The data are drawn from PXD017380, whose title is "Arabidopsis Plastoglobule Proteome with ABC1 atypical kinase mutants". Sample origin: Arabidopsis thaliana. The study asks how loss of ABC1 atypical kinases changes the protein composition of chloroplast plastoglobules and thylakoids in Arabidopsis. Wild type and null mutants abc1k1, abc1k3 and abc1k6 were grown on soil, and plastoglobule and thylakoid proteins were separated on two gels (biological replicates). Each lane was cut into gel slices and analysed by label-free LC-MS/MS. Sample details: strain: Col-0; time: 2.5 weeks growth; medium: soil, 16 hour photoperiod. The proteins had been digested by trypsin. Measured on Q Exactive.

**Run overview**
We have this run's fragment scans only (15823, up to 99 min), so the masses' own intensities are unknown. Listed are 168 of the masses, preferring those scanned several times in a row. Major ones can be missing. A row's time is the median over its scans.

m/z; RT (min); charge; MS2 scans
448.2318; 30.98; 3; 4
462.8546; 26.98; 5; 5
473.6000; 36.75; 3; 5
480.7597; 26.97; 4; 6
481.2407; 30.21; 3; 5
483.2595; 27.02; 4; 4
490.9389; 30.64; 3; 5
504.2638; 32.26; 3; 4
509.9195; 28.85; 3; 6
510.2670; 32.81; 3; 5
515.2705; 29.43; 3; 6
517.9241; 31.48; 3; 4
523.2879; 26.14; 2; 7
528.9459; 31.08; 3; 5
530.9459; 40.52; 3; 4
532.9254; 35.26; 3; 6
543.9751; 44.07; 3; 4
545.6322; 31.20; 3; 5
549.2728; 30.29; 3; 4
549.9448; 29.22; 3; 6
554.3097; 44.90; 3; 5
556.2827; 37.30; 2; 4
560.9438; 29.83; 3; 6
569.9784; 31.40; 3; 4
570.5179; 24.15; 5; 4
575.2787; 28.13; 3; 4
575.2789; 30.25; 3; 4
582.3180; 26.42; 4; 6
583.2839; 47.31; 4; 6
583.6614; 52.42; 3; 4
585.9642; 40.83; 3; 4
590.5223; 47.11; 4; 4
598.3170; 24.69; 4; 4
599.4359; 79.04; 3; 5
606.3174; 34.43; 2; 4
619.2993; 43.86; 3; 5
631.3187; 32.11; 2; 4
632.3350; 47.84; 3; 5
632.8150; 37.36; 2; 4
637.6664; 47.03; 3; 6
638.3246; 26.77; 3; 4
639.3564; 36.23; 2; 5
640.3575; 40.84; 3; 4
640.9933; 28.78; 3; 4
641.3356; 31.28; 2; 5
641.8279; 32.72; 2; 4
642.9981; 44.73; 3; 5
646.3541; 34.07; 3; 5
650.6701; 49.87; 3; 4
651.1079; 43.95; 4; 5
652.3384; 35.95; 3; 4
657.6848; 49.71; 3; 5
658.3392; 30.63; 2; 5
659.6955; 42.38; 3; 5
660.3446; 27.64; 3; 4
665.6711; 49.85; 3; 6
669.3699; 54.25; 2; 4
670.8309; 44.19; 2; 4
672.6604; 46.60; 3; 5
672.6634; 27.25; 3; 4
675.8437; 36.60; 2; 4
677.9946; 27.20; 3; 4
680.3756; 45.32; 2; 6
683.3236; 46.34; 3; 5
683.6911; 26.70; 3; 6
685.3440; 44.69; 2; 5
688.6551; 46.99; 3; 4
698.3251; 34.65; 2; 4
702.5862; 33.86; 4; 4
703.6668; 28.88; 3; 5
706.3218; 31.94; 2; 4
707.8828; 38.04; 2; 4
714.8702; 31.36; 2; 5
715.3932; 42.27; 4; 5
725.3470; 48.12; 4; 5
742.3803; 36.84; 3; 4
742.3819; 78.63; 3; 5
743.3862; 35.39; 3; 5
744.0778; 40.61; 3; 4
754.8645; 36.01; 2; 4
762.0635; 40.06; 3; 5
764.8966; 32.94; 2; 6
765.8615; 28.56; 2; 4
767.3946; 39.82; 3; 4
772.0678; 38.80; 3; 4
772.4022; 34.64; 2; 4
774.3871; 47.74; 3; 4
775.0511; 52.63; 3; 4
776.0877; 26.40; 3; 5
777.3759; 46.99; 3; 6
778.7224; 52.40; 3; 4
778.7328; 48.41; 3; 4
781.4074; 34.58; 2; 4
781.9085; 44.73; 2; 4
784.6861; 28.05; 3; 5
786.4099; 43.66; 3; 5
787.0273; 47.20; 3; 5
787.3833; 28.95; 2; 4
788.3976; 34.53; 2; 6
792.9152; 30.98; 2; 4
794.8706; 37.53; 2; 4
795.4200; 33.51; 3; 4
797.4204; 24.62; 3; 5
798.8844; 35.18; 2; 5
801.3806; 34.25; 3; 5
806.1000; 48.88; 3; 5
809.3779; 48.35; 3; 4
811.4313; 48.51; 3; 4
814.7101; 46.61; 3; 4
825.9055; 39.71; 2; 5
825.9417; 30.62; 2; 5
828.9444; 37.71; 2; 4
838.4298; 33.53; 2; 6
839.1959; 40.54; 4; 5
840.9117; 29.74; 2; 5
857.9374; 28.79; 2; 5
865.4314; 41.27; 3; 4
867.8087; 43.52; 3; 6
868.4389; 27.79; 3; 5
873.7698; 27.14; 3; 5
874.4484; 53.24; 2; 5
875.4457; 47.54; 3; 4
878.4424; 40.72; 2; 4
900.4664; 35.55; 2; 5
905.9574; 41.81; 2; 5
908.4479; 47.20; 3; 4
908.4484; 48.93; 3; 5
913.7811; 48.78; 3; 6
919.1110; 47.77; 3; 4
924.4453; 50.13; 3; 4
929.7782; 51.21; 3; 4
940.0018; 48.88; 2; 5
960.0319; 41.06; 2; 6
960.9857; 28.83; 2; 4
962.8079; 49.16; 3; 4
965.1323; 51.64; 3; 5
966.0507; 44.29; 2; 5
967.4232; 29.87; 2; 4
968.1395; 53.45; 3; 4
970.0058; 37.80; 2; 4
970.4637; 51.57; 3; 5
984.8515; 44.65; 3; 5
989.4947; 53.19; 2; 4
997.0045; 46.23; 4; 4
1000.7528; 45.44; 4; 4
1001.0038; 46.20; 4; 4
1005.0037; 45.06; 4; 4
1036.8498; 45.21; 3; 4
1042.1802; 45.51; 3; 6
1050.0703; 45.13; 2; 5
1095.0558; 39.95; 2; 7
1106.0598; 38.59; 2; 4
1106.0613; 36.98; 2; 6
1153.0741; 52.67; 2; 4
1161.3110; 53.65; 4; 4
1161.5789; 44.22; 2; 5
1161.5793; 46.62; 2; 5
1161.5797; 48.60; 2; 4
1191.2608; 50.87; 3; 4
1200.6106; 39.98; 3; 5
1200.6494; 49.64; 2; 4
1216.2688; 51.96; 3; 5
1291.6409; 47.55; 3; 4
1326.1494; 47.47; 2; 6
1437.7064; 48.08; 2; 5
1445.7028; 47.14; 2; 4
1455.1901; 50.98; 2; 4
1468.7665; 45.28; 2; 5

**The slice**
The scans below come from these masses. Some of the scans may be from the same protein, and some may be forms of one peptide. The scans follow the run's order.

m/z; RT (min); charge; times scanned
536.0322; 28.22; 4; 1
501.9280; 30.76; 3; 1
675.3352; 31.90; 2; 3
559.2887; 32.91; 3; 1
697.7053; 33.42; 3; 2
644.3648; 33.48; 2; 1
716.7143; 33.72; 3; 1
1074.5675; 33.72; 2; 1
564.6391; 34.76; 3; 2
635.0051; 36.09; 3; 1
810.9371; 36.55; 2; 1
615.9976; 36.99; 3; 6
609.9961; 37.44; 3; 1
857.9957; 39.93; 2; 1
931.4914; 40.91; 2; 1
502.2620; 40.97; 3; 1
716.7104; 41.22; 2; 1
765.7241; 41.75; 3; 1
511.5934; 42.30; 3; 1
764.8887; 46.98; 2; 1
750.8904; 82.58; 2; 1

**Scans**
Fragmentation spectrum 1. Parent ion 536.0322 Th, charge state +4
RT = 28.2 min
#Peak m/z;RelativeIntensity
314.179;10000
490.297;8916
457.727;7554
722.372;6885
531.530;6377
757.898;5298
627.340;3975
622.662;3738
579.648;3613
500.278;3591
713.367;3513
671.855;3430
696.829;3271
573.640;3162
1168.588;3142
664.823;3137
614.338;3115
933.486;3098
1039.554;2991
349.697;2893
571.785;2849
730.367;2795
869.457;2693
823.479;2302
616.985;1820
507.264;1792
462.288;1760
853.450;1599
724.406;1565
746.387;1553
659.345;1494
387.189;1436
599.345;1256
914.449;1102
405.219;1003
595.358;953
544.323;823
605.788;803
Best candidate: RIYGHATDVEIRPLDEEK
How sure: firm, 99%
Alternative assignments: none
Protein: hypothetical protein (At1g28510, A0A654EDP4)
Fragment assignments: 314.179 = b(5)++, 349.697 = b(6)++, 387.189 = y(3)-H2O+, 457.727 = b(8)++, 500.278 = y(8)++, 507.264 = b(9)++, 531.530 = precursor-H2O++++, 571.785 = b(10)++, 579.648 = b(15)+++, 599.345 = a(5)+, 614.338 = y(10)++, 622.662 = b(16)+++, 627.340 = b(5)+, 671.855 = y(11)++, 713.367 = y(12)-H2O++, 722.372 = y(12)++, 730.367 = y(6)+, 746.387 = b(13)-NH3++, 757.898 = y(13)++, 869.457 = y(7)-NH3+, 914.449 = b(8)+, 933.486 = b(16)++

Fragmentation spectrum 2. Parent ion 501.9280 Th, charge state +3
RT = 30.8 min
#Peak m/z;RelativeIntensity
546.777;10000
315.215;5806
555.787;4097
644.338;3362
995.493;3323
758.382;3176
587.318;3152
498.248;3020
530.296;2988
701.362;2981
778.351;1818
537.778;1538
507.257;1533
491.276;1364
Best candidate: FFVPPGTGGGGGGTPAK
How sure: good, 90%
Alternative assignments: none
Protein: Cytochrome b6-f complex iron-sulfur subunit, chloroplastic (petC, Q9ZR03)
Fragment assignments: 498.248 = y(13)-H2O++, 507.257 = y(13)++, 530.296 = y(6)+, 546.777 = y(14)-H2O++, 555.787 = y(14)++, 587.318 = y(7)+, 644.338 = y(8)+, 701.362 = y(9)+, 758.382 = y(10)+, 995.493 = y(13)-H2O+

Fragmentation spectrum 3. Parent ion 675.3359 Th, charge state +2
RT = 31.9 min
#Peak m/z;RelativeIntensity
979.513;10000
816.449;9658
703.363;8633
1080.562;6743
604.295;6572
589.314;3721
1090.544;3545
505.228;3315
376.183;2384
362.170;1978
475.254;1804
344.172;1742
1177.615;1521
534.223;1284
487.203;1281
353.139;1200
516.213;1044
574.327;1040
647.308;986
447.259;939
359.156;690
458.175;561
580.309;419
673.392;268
Best candidate: GDPTYLVVENDK
How sure: firm, 99%
Alternative assignments: none
Protein: Cytochrome b6-f complex iron-sulfur subunit, chloroplastic (petC, Q9ZR03)
Fragment assignments: 359.156 = y(3)-NH3+, 362.170 = PTY internal, 376.183 = y(3)+, 475.254 = PTYL internal, 505.228 = y(4)+, 516.213 = b(5)-H2O+, 534.223 = b(5)+, 574.327 = PTYLV internal, 580.309 = y(10)-H2O++, 589.314 = y(10)++, 604.295 = y(5)+, 647.308 = b(6)+, 673.392 = PTYLVV internal, 703.363 = y(6)+, 816.449 = y(7)+, 979.513 = y(8)+, 1080.562 = y(9)+, 1177.615 = y(10)+

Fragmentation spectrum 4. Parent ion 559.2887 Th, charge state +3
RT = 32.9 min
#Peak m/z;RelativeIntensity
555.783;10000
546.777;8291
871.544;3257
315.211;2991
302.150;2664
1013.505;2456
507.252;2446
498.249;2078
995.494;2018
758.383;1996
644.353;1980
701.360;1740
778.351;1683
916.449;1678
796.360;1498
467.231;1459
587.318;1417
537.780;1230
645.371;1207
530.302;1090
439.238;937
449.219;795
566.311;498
Relative to scan 2, the neutral mass is about 172.08 Da heavier. Shared peaks include that scan's y(7)+, y(9)+, y(10)+, y(13)++ and y(14)++.
Best candidate: ATFFVPPGTGGGGGGTPAK
How sure: good, 90%
Alternative assignments: none
Protein: Cytochrome b6-f complex iron-sulfur subunit, chloroplastic (petC, Q9ZR03)
Fragment assignments: 302.150 = b(3)-H2O+, 439.238 = a(4)+, 449.219 = b(4)-H2O+, 467.231 = b(4)+, 498.249 = y(13)-H2O++, 507.252 = y(13)++, 546.777 = y(14)-H2O++, 555.783 = y(14)++, 587.318 = y(7)+, 701.360 = y(9)+, 758.383 = y(10)+, 916.449 = y(12)+, 995.494 = y(13)-H2O+, 1013.505 = y(13)+

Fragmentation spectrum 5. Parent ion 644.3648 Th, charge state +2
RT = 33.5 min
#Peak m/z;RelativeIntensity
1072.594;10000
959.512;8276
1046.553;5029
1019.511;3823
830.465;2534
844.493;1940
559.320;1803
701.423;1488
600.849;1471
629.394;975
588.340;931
Best candidate: SKLEELEQLAK
How sure: firm, 99%
Alternative assignments: none
Protein: hypothetical protein (At1g28510, A0A654EDP4)
Fragment assignments: 588.340 = y(5)+, 600.849 = y(10)++, 701.423 = y(6)+, 830.465 = y(7)+, 959.512 = y(8)+, 1072.594 = y(9)+

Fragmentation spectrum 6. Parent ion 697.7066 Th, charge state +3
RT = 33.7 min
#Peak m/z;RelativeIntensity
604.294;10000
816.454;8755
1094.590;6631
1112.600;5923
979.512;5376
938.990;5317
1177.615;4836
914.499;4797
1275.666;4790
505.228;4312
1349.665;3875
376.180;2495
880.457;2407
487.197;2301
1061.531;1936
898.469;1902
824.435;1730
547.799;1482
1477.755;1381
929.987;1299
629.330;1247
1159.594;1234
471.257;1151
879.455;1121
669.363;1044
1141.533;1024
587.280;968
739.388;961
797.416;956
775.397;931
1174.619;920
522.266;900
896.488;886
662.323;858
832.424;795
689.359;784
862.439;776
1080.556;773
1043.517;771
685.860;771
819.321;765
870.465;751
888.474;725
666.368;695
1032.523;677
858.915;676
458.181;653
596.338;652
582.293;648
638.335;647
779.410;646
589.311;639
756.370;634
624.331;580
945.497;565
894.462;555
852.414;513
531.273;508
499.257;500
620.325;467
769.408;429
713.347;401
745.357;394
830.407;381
Compared with scan 3, this peptide measures about 741.44 Da heavier. The peaks in common include that scan's y(3)+, y(4)+, y(5)+, y(7)+, y(8)+, y(9)+, y(10)+ and y(10)++. Moved by the same mass: that scan's b(5)+ to 1275.666 (b(12)+ here).
Best candidate: TLTQGLKGDPTYLVVENDK
How sure: firm, 99%
Alternative assignments: none
Protein: Cytochrome b6-f complex iron-sulfur subunit, chloroplastic (petC, Q9ZR03)
Fragment assignments: 376.180 = y(3)+, 505.228 = y(4)+, 547.799 = b(11)-H2O++, 589.311 = y(10)++, 596.338 = b(6)-H2O+, 604.294 = y(5)+, 629.330 = b(12)-H2O++, 638.335 = b(12)++, 739.388 = y(13)++, 816.454 = y(7)+, 824.435 = y(15)++, 879.455 = y(16)-H2O++, 888.474 = y(16)++, 896.488 = b(9)-H2O+, 914.499 = b(9)+, 929.987 = y(17)-H2O++, 938.990 = y(17)++, 979.512 = y(8)+, 1080.556 = y(9)+, 1094.590 = b(11)-H2O+, 1112.600 = b(11)+, 1159.594 = y(10)-H2O+, 1177.615 = y(10)+, 1275.666 = b(12)+, 1349.665 = y(12)+, 1477.755 = y(13)+

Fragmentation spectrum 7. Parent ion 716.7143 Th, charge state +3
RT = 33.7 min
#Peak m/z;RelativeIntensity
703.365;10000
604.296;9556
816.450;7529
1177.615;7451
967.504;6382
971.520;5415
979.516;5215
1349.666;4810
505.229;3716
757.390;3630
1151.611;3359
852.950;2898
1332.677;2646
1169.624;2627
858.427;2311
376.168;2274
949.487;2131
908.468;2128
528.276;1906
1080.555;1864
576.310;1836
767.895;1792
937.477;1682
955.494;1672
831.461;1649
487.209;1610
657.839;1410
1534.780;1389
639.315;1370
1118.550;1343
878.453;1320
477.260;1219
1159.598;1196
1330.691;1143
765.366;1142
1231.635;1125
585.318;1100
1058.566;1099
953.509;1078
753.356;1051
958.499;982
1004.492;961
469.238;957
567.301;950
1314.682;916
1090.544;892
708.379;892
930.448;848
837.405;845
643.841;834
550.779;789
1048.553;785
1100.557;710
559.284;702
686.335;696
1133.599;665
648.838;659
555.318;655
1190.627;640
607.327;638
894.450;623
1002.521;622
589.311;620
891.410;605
Compared with scan 6, this peptide measures about 57.02 Da heavier. The peaks in common include that scan's y(4)+, y(5)+, y(7)+, y(8)+, y(9)+, y(10)+, y(10)++ and y(12)+. Shifted by that mass, divided by the ion's charge: that scan's b(9)+ to 971.520, b(11)+ to 1169.624, b(12)+ to 1332.677, y(13)+ to 1534.780, y(13)++ to 767.895.
Best candidate: TLTQGLK[+57.0215]GDPTYLVVENDK
How sure: fair, 75%
Alternative assignments: anything else [speculative, 25%]
Protein: Cytochrome b6-f complex iron-sulfur subunit, chloroplastic (petC, Q9ZR03), if the peptide is right
Fragment assignments: 477.260 = b(9)-H2O++, 505.229 = y(4)+, 576.310 = b(11)-H2O++, 585.318 = b(11)++, 589.311 = y(10)++, 604.296 = y(5)+, 657.839 = b(12)-H2O++, 686.335 = y(6)-NH3+, 703.365 = y(6)+, 767.895 = y(13)++, 816.450 = y(7)+, 852.950 = y(15)++, 908.468 = y(16)-NH3++, 953.509 = b(9)-H2O+, 958.499 = y(17)-H2O++, 967.504 = y(17)++, 971.520 = b(9)+, 979.516 = y(8)+, 1080.555 = y(9)+, 1151.611 = b(11)-H2O+, 1159.598 = y(10)-H2O+, 1169.624 = b(11)+, 1177.615 = y(10)+, 1314.682 = b(12)-H2O+, 1332.677 = b(12)+, 1349.666 = y(12)+, 1534.780 = y(13)+

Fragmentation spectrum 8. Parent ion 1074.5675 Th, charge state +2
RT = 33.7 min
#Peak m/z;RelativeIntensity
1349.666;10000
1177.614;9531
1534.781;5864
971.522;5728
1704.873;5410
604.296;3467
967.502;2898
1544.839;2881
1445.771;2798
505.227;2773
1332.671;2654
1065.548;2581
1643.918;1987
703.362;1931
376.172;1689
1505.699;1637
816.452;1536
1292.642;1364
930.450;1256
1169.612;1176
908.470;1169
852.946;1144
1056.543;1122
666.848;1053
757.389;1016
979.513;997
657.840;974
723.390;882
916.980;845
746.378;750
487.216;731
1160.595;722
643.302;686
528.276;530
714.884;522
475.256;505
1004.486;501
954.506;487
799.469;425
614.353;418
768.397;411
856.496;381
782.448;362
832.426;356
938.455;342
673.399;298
Against scan 6, this peptide measures about 57.02 Da heavier. Shared peaks include that scan's y(4)+, y(5)+, y(7)+, y(8)+, y(10)+ and y(12)+. Moved by the same mass, divided by the ion's charge: scan 6's b(9)+ to 971.522, b(11)+ to 1169.612, b(12)+ to 1332.671, b(12)++ to 666.848, y(13)+ to 1534.781.
Best candidate: TLTQGLK[+57.0215]GDPTYLVVENDK
How sure: good, 90%
Alternative assignments: none
Protein: Cytochrome b6-f complex iron-sulfur subunit, chloroplastic (petC, Q9ZR03)
Fragment assignments: 475.256 = PTYL internal, 487.216 = y(4)-H2O+, 505.227 = y(4)+, 604.296 = y(5)+, 614.353 = b(6)+, 657.840 = b(12)-H2O++, 666.848 = b(12)++, 673.399 = PTYLVV internal, 703.362 = y(6)+, 723.390 = b(13)++, 782.448 = b(7)-NH3+, 799.469 = b(7)+, 816.452 = y(7)+, 852.946 = y(15)++, 856.496 = b(8)+, 908.470 = y(16)-NH3++, 916.980 = y(16)++, 967.502 = y(17)++, 971.522 = b(9)+, 979.513 = y(8)+, 1160.595 = y(10)-NH3+, 1169.612 = b(11)+, 1177.614 = y(10)+, 1292.642 = y(11)+, 1332.671 = b(12)+, 1349.666 = y(12)+, 1445.771 = b(13)+, 1534.781 = y(13)+, 1544.839 = b(14)+, 1643.918 = b(15)+, 1704.873 = y(15)+

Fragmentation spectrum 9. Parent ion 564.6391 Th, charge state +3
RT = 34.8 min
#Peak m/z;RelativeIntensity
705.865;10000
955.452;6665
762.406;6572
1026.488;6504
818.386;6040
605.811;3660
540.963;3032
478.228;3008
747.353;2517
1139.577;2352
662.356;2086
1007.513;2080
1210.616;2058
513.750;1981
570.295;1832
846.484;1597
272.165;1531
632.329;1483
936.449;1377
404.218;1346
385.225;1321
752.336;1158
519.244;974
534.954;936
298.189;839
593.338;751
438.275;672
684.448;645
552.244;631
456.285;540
Best candidate: APLSLALAHADIDEAGK
How sure: firm, 99%
Alternative assignments: none
Protein: Cytochrome b6-f complex iron-sulfur subunit, chloroplastic (petC, Q9ZR03)
Fragment assignments: 404.218 = y(4)+, 478.228 = y(9)++, 513.750 = y(10)++, 519.244 = y(5)+, 540.963 = y(16)+++, 570.295 = y(11)++, 605.811 = y(12)++, 632.329 = y(6)+, 662.356 = y(13)++, 705.865 = y(14)++, 747.353 = y(7)+, 762.406 = y(15)++, 818.386 = y(8)+, 955.452 = y(9)+, 1026.488 = y(10)+, 1139.577 = y(11)+, 1210.616 = y(12)+

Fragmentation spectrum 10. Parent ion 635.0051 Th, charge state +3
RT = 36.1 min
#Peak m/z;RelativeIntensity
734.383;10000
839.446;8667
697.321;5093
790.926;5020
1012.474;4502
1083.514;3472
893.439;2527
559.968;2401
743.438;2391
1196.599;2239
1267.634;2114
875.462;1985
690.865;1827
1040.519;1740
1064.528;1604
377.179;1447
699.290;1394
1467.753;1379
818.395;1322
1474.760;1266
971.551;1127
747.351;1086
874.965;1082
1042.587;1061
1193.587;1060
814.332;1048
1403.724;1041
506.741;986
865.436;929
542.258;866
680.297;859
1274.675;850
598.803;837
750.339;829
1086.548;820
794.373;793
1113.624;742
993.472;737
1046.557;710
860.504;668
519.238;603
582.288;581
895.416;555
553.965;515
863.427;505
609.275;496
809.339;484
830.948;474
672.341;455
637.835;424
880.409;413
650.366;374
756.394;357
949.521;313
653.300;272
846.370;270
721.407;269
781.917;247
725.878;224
Best candidate: GPAPLSLALAH[+57.0215]ADIDEAGK
How sure: good, 90%
Alternative assignments: none
Protein: Cytochrome b6-f complex iron-sulfur subunit, chloroplastic (petC, Q9ZR03)
Fragment assignments: 506.741 = y(9)++, 542.258 = y(10)++, 559.968 = y(16)+++, 598.803 = y(11)++, 690.865 = y(13)++, 734.383 = y(14)++, 747.351 = y(7)+, 781.917 = y(15)-H2O++, 790.926 = y(15)++, 818.395 = y(8)+, 839.446 = y(16)++, 874.965 = y(17)++, 875.462 = y(17)++ iso1, 1012.474 = y(9)+, 1083.514 = y(10)+, 1196.599 = y(11)+, 1267.634 = y(12)+, 1467.753 = y(14)+

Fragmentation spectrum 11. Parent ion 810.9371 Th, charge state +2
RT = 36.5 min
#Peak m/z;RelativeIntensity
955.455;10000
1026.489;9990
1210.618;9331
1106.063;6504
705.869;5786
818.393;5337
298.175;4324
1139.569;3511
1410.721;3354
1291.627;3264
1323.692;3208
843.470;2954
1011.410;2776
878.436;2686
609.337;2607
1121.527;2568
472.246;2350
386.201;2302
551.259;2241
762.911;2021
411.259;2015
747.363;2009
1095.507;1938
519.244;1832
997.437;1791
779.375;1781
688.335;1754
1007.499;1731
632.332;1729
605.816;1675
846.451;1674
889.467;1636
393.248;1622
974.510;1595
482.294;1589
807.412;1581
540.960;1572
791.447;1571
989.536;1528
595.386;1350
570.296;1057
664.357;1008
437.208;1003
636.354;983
Against scan 9, the neutral mass is about 71.04 Da lighter. Shared peaks include that scan's y(8)+, y(9)+, y(10)+, y(11)+, y(11)++, y(12)+, y(12)++ and y(14)++.
Best candidate: PLSLALAHADIDEAGK
How sure: firm, 99%
Alternative assignments: none
Protein: Cytochrome b6-f complex iron-sulfur subunit, chloroplastic (petC, Q9ZR03)
Fragment assignments: 298.175 = b(3)+, 386.201 = y(4)-H2O+, 393.248 = b(4)-H2O+, 411.259 = b(4)+, 482.294 = b(5)+, 519.244 = y(5)+, 570.296 = y(11)++, 595.386 = b(6)+, 605.816 = y(12)++, 609.337 = b(12)++, 632.332 = y(6)+, 705.869 = y(14)++, 747.363 = y(7)+, 818.393 = y(8)+, 955.455 = y(9)+, 989.536 = b(10)+, 1026.489 = y(10)+, 1139.569 = y(11)+, 1210.618 = y(12)+, 1323.692 = y(13)+, 1410.721 = y(14)+

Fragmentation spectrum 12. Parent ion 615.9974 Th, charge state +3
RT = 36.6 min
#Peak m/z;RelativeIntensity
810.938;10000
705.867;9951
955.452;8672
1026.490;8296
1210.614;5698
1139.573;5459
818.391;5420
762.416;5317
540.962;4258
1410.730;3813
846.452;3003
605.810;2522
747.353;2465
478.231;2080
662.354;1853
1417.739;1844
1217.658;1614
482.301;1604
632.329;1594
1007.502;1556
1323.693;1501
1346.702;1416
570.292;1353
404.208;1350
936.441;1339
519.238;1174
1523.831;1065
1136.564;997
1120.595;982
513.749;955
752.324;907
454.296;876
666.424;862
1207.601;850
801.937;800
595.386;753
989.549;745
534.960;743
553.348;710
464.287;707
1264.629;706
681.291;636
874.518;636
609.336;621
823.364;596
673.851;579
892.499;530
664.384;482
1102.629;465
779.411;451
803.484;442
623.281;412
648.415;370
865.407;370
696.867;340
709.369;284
Against scan 10, this peptide measures about 57.02 Da lighter. The peaks in common include that scan's y(7)+ and y(8)+. Moved by the same mass, divided by the ion's charge: that scan's y(9)+ to 955.452, y(9)++ to 478.231, y(10)+ to 1026.490, y(10)++ to 513.749, y(11)+ to 1139.573.
Best candidate: GPAPLSLALAHADIDEAGK
How sure: firm, 99%
Alternative assignments: none
Protein: Cytochrome b6-f complex iron-sulfur subunit, chloroplastic (petC, Q9ZR03)
Fragment assignments: 478.231 = y(9)++, 482.301 = PLSLA internal, 513.749 = y(10)++, 519.238 = y(5)+, 540.962 = y(16)+++, 570.292 = y(11)++, 595.386 = PLSLAL internal, 605.810 = y(12)++, 632.329 = y(6)+, 662.354 = y(13)++, 664.384 = b(14)++, 696.867 = y(14)-H2O++, 705.867 = y(14)++, 747.353 = y(7)+, 762.416 = y(15)++, 801.937 = y(16)-H2O++, 810.938 = y(16)++, 818.391 = y(8)+, 846.452 = y(17)++, 955.452 = y(9)+, 1026.490 = y(10)+, 1139.573 = y(11)+, 1210.614 = y(12)+, 1323.693 = y(13)+, 1410.730 = y(14)+, 1523.831 = y(15)+

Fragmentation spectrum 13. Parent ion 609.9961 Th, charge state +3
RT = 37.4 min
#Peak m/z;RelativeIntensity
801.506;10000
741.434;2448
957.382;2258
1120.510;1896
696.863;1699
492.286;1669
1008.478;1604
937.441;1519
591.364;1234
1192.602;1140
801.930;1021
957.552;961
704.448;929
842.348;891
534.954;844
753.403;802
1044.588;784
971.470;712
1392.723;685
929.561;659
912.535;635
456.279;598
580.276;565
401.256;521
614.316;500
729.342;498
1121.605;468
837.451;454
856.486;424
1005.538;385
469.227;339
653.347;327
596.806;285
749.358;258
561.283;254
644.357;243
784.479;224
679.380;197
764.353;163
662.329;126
Relative to scan 12, the neutral mass is about 18.00 Da lighter. Moved by the same mass, divided by the ion's charge: that scan's y(6)+ to 614.316, y(7)+ to 729.342, y(9)+ to 937.441, y(9)++ to 469.227, y(10)+ to 1008.478.
Best candidate: GPAPLSLALAHADID[-18.0106]EAGK
How sure: fair, 65%
Alternative assignments: GPAPLSLALAHADIDE[-18.0106]AGK [speculative, 15%]; anything else [speculative, 20%]
The site of the modification is ambiguous.
Protein: Cytochrome b6-f complex iron-sulfur subunit, chloroplastic (petC, Q9ZR03), if the peptide is right
Fragment assignments (best match): 469.227 = y(9)++, 534.954 = y(16)+++, 561.283 = y(11)++, 596.806 = y(12)++, 614.316 = y(6)+, 653.347 = y(13)++, 696.863 = y(14)++, 729.342 = y(7)+, 753.403 = y(15)++, 801.930 = y(16)++, 837.451 = y(17)++, 937.441 = y(9)+, 1008.478 = y(10)+, 1192.602 = y(12)+, 1392.723 = y(14)+

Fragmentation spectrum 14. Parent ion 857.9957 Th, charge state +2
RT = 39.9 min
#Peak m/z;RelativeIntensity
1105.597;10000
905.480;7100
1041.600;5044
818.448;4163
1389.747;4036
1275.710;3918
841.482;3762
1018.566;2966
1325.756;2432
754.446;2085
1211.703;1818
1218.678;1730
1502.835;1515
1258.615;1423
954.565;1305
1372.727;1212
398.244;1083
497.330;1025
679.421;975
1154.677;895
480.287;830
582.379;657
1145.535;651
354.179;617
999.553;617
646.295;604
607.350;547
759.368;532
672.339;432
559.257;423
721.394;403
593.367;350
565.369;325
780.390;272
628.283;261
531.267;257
Best candidate: LVINGLSISPNSM[+15.9949]LIK
How sure: firm, 99%
Alternative assignments: none
Protein: Phytol kinase 1, chloroplastic (VTE5, Q9LZ76)
Fragment assignments: 398.244 = INGL internal, 480.287 = b(5)-NH3+, 559.257 = PNSM[+15.9949]L internal, 593.367 = b(6)-NH3+, 607.350 = y(5)+, 672.339 = PNSM[+15.9949]LI internal, 679.421 = b(7)-H2O+, 721.394 = y(6)+, 754.446 = y(7)-CH4SO+, 818.448 = y(7)+, 841.482 = y(8)-CH4SO+, 905.480 = y(8)+, 954.565 = y(9)-CH4SO+, 1018.566 = y(9)+, 1041.600 = y(10)-CH4SO+, 1105.597 = y(10)+, 1154.677 = y(11)-CH4SO+, 1211.703 = y(12)-CH4SO+, 1218.678 = y(11)+, 1275.710 = y(12)+, 1325.756 = y(13)-CH4SO+, 1372.727 = y(13)-NH3+, 1389.747 = y(13)+, 1502.835 = y(14)+

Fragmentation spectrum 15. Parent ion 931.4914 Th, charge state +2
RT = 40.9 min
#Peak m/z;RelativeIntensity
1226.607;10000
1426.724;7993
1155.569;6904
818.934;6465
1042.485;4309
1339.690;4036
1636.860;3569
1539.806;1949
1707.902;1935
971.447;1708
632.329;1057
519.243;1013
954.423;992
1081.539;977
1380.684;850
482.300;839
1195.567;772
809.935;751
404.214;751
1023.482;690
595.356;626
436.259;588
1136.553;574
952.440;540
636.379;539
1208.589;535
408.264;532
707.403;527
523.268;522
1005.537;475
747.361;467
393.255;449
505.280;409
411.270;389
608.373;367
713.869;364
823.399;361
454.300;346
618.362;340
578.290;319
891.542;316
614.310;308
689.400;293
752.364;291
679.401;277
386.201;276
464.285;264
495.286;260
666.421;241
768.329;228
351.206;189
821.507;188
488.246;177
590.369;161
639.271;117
Against scan 12, this peptide measures about 16.00 Da heavier. Recurring here: that scan's y(5)+, y(6)+ and y(7)+. Moved by the same mass, divided by the ion's charge: scan 12's y(9)+ to 971.447, y(10)+ to 1042.485, y(11)+ to 1155.569, y(11)++ to 578.290, y(12)+ to 1226.607.
Best candidate: GPAPLSLALAH[+15.9949]ADIDEAGK
How sure: fair, 75%
Alternative assignments: anything else [speculative, 25%]
Protein: Cytochrome b6-f complex iron-sulfur subunit, chloroplastic (petC, Q9ZR03), if the peptide is right
Fragment assignments: 386.201 = y(4)-H2O+, 404.214 = y(4)+, 408.264 = a(5)+, 436.259 = b(5)+, 482.300 = PLSLA internal, 505.280 = b(6)-H2O+, 519.243 = y(5)+, 578.290 = y(11)++, 614.310 = y(6)-H2O+, 618.362 = b(7)-H2O+, 632.329 = y(6)+, 636.379 = b(7)+, 689.400 = b(8)-H2O+, 713.869 = y(14)++, 747.361 = y(7)+, 809.935 = y(16)-H2O++, 818.934 = y(16)++, 891.542 = b(10)+, 954.423 = y(9)-NH3+, 971.447 = y(9)+, 1042.485 = y(10)+, 1155.569 = y(11)+, 1208.589 = y(12)-H2O+, 1226.607 = y(12)+, 1339.690 = y(13)+, 1426.724 = y(14)+, 1539.806 = y(15)+, 1636.860 = y(16)+, 1707.902 = y(17)+

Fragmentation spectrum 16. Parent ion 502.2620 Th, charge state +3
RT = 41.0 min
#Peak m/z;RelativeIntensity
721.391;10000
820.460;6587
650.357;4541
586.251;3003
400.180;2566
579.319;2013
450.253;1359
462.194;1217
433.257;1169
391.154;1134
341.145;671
Best candidate: DALGNDVVAAEW[+3.9949]LK
How sure: tentative, 40%
Alternative assignments: anything else [tentative, 60%]
Protein: Cytochrome b6-f complex iron-sulfur subunit, chloroplastic (petC, Q9ZR03), if the peptide is right
Fragment assignments: 579.319 = y(4)+, 586.251 = b(6)+, 650.357 = y(5)+, 721.391 = y(6)+, 820.460 = y(7)+

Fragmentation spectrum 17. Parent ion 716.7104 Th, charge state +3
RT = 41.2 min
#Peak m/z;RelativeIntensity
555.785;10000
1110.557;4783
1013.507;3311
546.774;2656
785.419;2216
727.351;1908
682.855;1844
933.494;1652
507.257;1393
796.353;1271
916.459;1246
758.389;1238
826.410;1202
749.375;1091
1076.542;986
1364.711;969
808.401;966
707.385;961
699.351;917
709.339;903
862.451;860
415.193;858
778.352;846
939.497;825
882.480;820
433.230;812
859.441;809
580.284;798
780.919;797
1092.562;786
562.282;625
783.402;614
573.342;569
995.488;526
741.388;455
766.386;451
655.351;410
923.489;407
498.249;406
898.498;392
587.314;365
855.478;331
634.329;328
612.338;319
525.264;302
Compared with scan 4, this peptide measures about 472.27 Da heavier. Recurring here: scan 4's y(7)+, y(10)+, y(12)+, y(13)+, y(13)++ and y(14)++. Moved by the same mass: that scan's b(4)+ to 939.497 (b(8)+ here).
Best candidate: LVPYATFFVPPGTGGGGGGTPAK
How sure: good, 90%
Alternative assignments: none
Protein: Cytochrome b6-f complex iron-sulfur subunit, chloroplastic (petC, Q9ZR03)
Fragment assignments: 498.249 = y(13)-H2O++, 507.257 = y(13)++, 546.774 = y(14)-H2O++, 555.785 = y(14)++, 580.284 = PYATF internal, 587.314 = y(7)+, 727.351 = PYATFF internal, 758.389 = y(10)+, 859.441 = y(11)+, 916.459 = y(12)+, 939.497 = b(8)+, 995.488 = y(13)-H2O+, 1013.507 = y(13)+, 1092.562 = y(14)-H2O+, 1110.557 = y(14)+

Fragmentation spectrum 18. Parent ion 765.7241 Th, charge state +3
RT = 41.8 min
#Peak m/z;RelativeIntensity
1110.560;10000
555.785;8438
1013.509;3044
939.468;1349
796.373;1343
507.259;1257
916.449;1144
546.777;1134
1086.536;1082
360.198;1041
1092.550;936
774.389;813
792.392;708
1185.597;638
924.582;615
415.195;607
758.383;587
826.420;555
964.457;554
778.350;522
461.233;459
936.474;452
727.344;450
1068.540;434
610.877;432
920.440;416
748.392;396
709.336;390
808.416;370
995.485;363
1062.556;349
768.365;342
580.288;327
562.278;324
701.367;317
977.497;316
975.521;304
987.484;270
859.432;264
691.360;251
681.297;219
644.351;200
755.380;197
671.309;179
Compared with scan 17, the neutral mass is about 147.04 Da heavier. The peaks in common include that scan's y(10)+, y(11)+, y(12)+, y(13)+, y(13)++, y(14)+ and y(14)++. Moved by the same mass: scan 17's b(8)+ to 1086.536 (b(9)+ here).
Best candidate: M[+15.9949]LVPYATFFVPPGTGGGGGGTPAK
How sure: good, 90%
Alternative assignments: none
Protein: Cytochrome b6-f complex iron-sulfur subunit, chloroplastic (petC, Q9ZR03)
Fragment assignments: 360.198 = b(3)+, 507.259 = y(13)++, 546.777 = y(14)-H2O++, 555.785 = y(14)++, 644.351 = y(8)+, 691.360 = b(6)+, 701.367 = y(9)+, 727.344 = PYATFF internal, 758.383 = y(10)+, 774.389 = b(7)-H2O+, 792.392 = b(7)+, 859.432 = y(11)+, 916.449 = y(12)+, 939.468 = b(8)+, 995.485 = y(13)-H2O+, 1013.509 = y(13)+, 1068.540 = b(9)-H2O+, 1086.536 = b(9)+, 1092.550 = y(14)-H2O+, 1110.560 = y(14)+, 1185.597 = b(10)+

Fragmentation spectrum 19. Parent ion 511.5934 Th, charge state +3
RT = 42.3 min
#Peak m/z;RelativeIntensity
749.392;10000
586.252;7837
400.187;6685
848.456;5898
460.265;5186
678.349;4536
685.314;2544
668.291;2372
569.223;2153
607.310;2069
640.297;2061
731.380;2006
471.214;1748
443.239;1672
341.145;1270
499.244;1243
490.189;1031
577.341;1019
Best candidate: DALGNDVVAAEW[+31.9898]LK
How sure: tentative, 40%
Alternative assignments: anything else [tentative, 60%]
Protein: Cytochrome b6-f complex iron-sulfur subunit, chloroplastic (petC, Q9ZR03), if the peptide is right
Fragment assignments: 400.187 = LGND internal, 471.214 = b(5)+, 569.223 = b(6)-NH3+, 586.252 = b(6)+, 607.310 = y(4)+, 668.291 = b(7)-NH3+, 678.349 = y(5)+, 685.314 = b(7)+, 731.380 = y(6)-H2O+, 749.392 = y(6)+, 848.456 = y(7)+

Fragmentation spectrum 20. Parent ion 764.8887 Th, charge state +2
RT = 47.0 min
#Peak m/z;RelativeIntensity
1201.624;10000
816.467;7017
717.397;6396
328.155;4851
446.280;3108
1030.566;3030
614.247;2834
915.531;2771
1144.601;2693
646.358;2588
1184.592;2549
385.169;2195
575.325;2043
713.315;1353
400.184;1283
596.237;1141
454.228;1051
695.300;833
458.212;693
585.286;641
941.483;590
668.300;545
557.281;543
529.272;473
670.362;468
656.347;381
Best candidate: [+27.9949]-DALGNDVVAAEWLK
How sure: good, 90%
Alternative assignments: none
Protein: Cytochrome b6-f complex iron-sulfur subunit, chloroplastic (petC, Q9ZR03)
Fragment assignments: 328.155 = b(3)+, 385.169 = b(4)+, 400.184 = LGND internal, 446.280 = y(3)+, 575.325 = y(4)+, 596.237 = b(6)-H2O+, 614.247 = b(6)+, 646.358 = y(5)+, 695.300 = b(7)-H2O+, 713.315 = b(7)+, 717.397 = y(6)+, 816.467 = y(7)+, 915.531 = y(8)+, 1030.566 = y(9)+, 1144.601 = y(10)+, 1184.592 = y(11)-NH3+, 1201.624 = y(11)+

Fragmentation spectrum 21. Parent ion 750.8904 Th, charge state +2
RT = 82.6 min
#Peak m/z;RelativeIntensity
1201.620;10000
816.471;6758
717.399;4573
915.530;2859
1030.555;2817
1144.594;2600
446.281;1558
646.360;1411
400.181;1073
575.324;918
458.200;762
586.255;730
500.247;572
Against scan 20, this peptide measures about 28.00 Da lighter. Recurring here: that scan's y(4)+, y(5)+, y(6)+, y(7)+, y(8)+, y(9)+, y(10)+ and y(11)+. Shifted by that mass: scan 20's b(6)+ to 586.255.
Best candidate: DALGNDVVAAEWLK
How sure: firm, 99%
Alternative assignments: none
Protein: Cytochrome b6-f complex iron-sulfur subunit, chloroplastic (petC, Q9ZR03)
Fragment assignments: 446.281 = y(3)+, 575.324 = y(4)+, 586.255 = b(6)+, 646.360 = y(5)+, 717.399 = y(6)+, 816.471 = y(7)+, 915.530 = y(8)+, 1030.555 = y(9)+, 1144.594 = y(10)+, 1201.620 = y(11)+

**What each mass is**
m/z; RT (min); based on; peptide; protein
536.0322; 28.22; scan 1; RIYGHATDVEIRPLDEEK; hypothetical protein (A0A654EDP4)
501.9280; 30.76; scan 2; FFVPPGTGGGGGGTPAK; petC
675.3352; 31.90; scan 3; GDPTYLVVENDK; petC
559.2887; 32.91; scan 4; ATFFVPPGTGGGGGGTPAK; petC
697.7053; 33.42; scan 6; TLTQGLKGDPTYLVVENDK; petC
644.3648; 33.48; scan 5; SKLEELEQLAK; hypothetical protein (A0A654EDP4)
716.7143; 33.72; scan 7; TLTQGLK[+57.0215]GDPTYLVVENDK (uncertain); petC, if the peptide is right
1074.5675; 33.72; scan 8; TLTQGLK[+57.0215]GDPTYLVVENDK; petC
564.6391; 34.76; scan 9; APLSLALAHADIDEAGK; petC
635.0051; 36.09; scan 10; GPAPLSLALAH[+57.0215]ADIDEAGK; petC
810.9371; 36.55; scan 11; PLSLALAHADIDEAGK; petC
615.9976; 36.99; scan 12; GPAPLSLALAHADIDEAGK; petC
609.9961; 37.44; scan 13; GPAPLSLALAHADID[-18.0106]EAGK (uncertain); petC, if the peptide is right
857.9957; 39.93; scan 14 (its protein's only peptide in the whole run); LVINGLSISPNSM[+15.9949]LIK; VTE5 (rests on one peptide)
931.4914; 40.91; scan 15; GPAPLSLALAH[+15.9949]ADIDEAGK (uncertain); petC, if the peptide is right
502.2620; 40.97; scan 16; DALGNDVVAAEW[+3.9949]LK (only a guess); petC, if the peptide is right
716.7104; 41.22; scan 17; LVPYATFFVPPGTGGGGGGTPAK; petC
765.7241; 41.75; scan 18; M[+15.9949]LVPYATFFVPPGTGGGGGGTPAK; petC
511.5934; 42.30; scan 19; DALGNDVVAAEW[+31.9898]LK (only a guess); petC, if the peptide is right
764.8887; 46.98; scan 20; [+27.9949]-DALGNDVVAAEWLK; petC
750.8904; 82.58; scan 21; DALGNDVVAAEWLK; petC

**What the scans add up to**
- Scans 1 and 5: 2 peptides of hypothetical protein (At1g28510, A0A654EDP4). These scans cover residues 55-72 and 135-145 of its 171 residues.
- Scans 2, 3, 4, 6, 8, 9, 10, 11, 12, 17, 18, 20 and 21: 10 peptides of Cytochrome b6-f complex iron-sulfur subunit, chloroplastic (petC, Q9ZR03). These scans cover residues 83-120, 128-146 and 191-209 of its 229 residues. Scans 7, 13, 15, 16 and 19 may belong here too.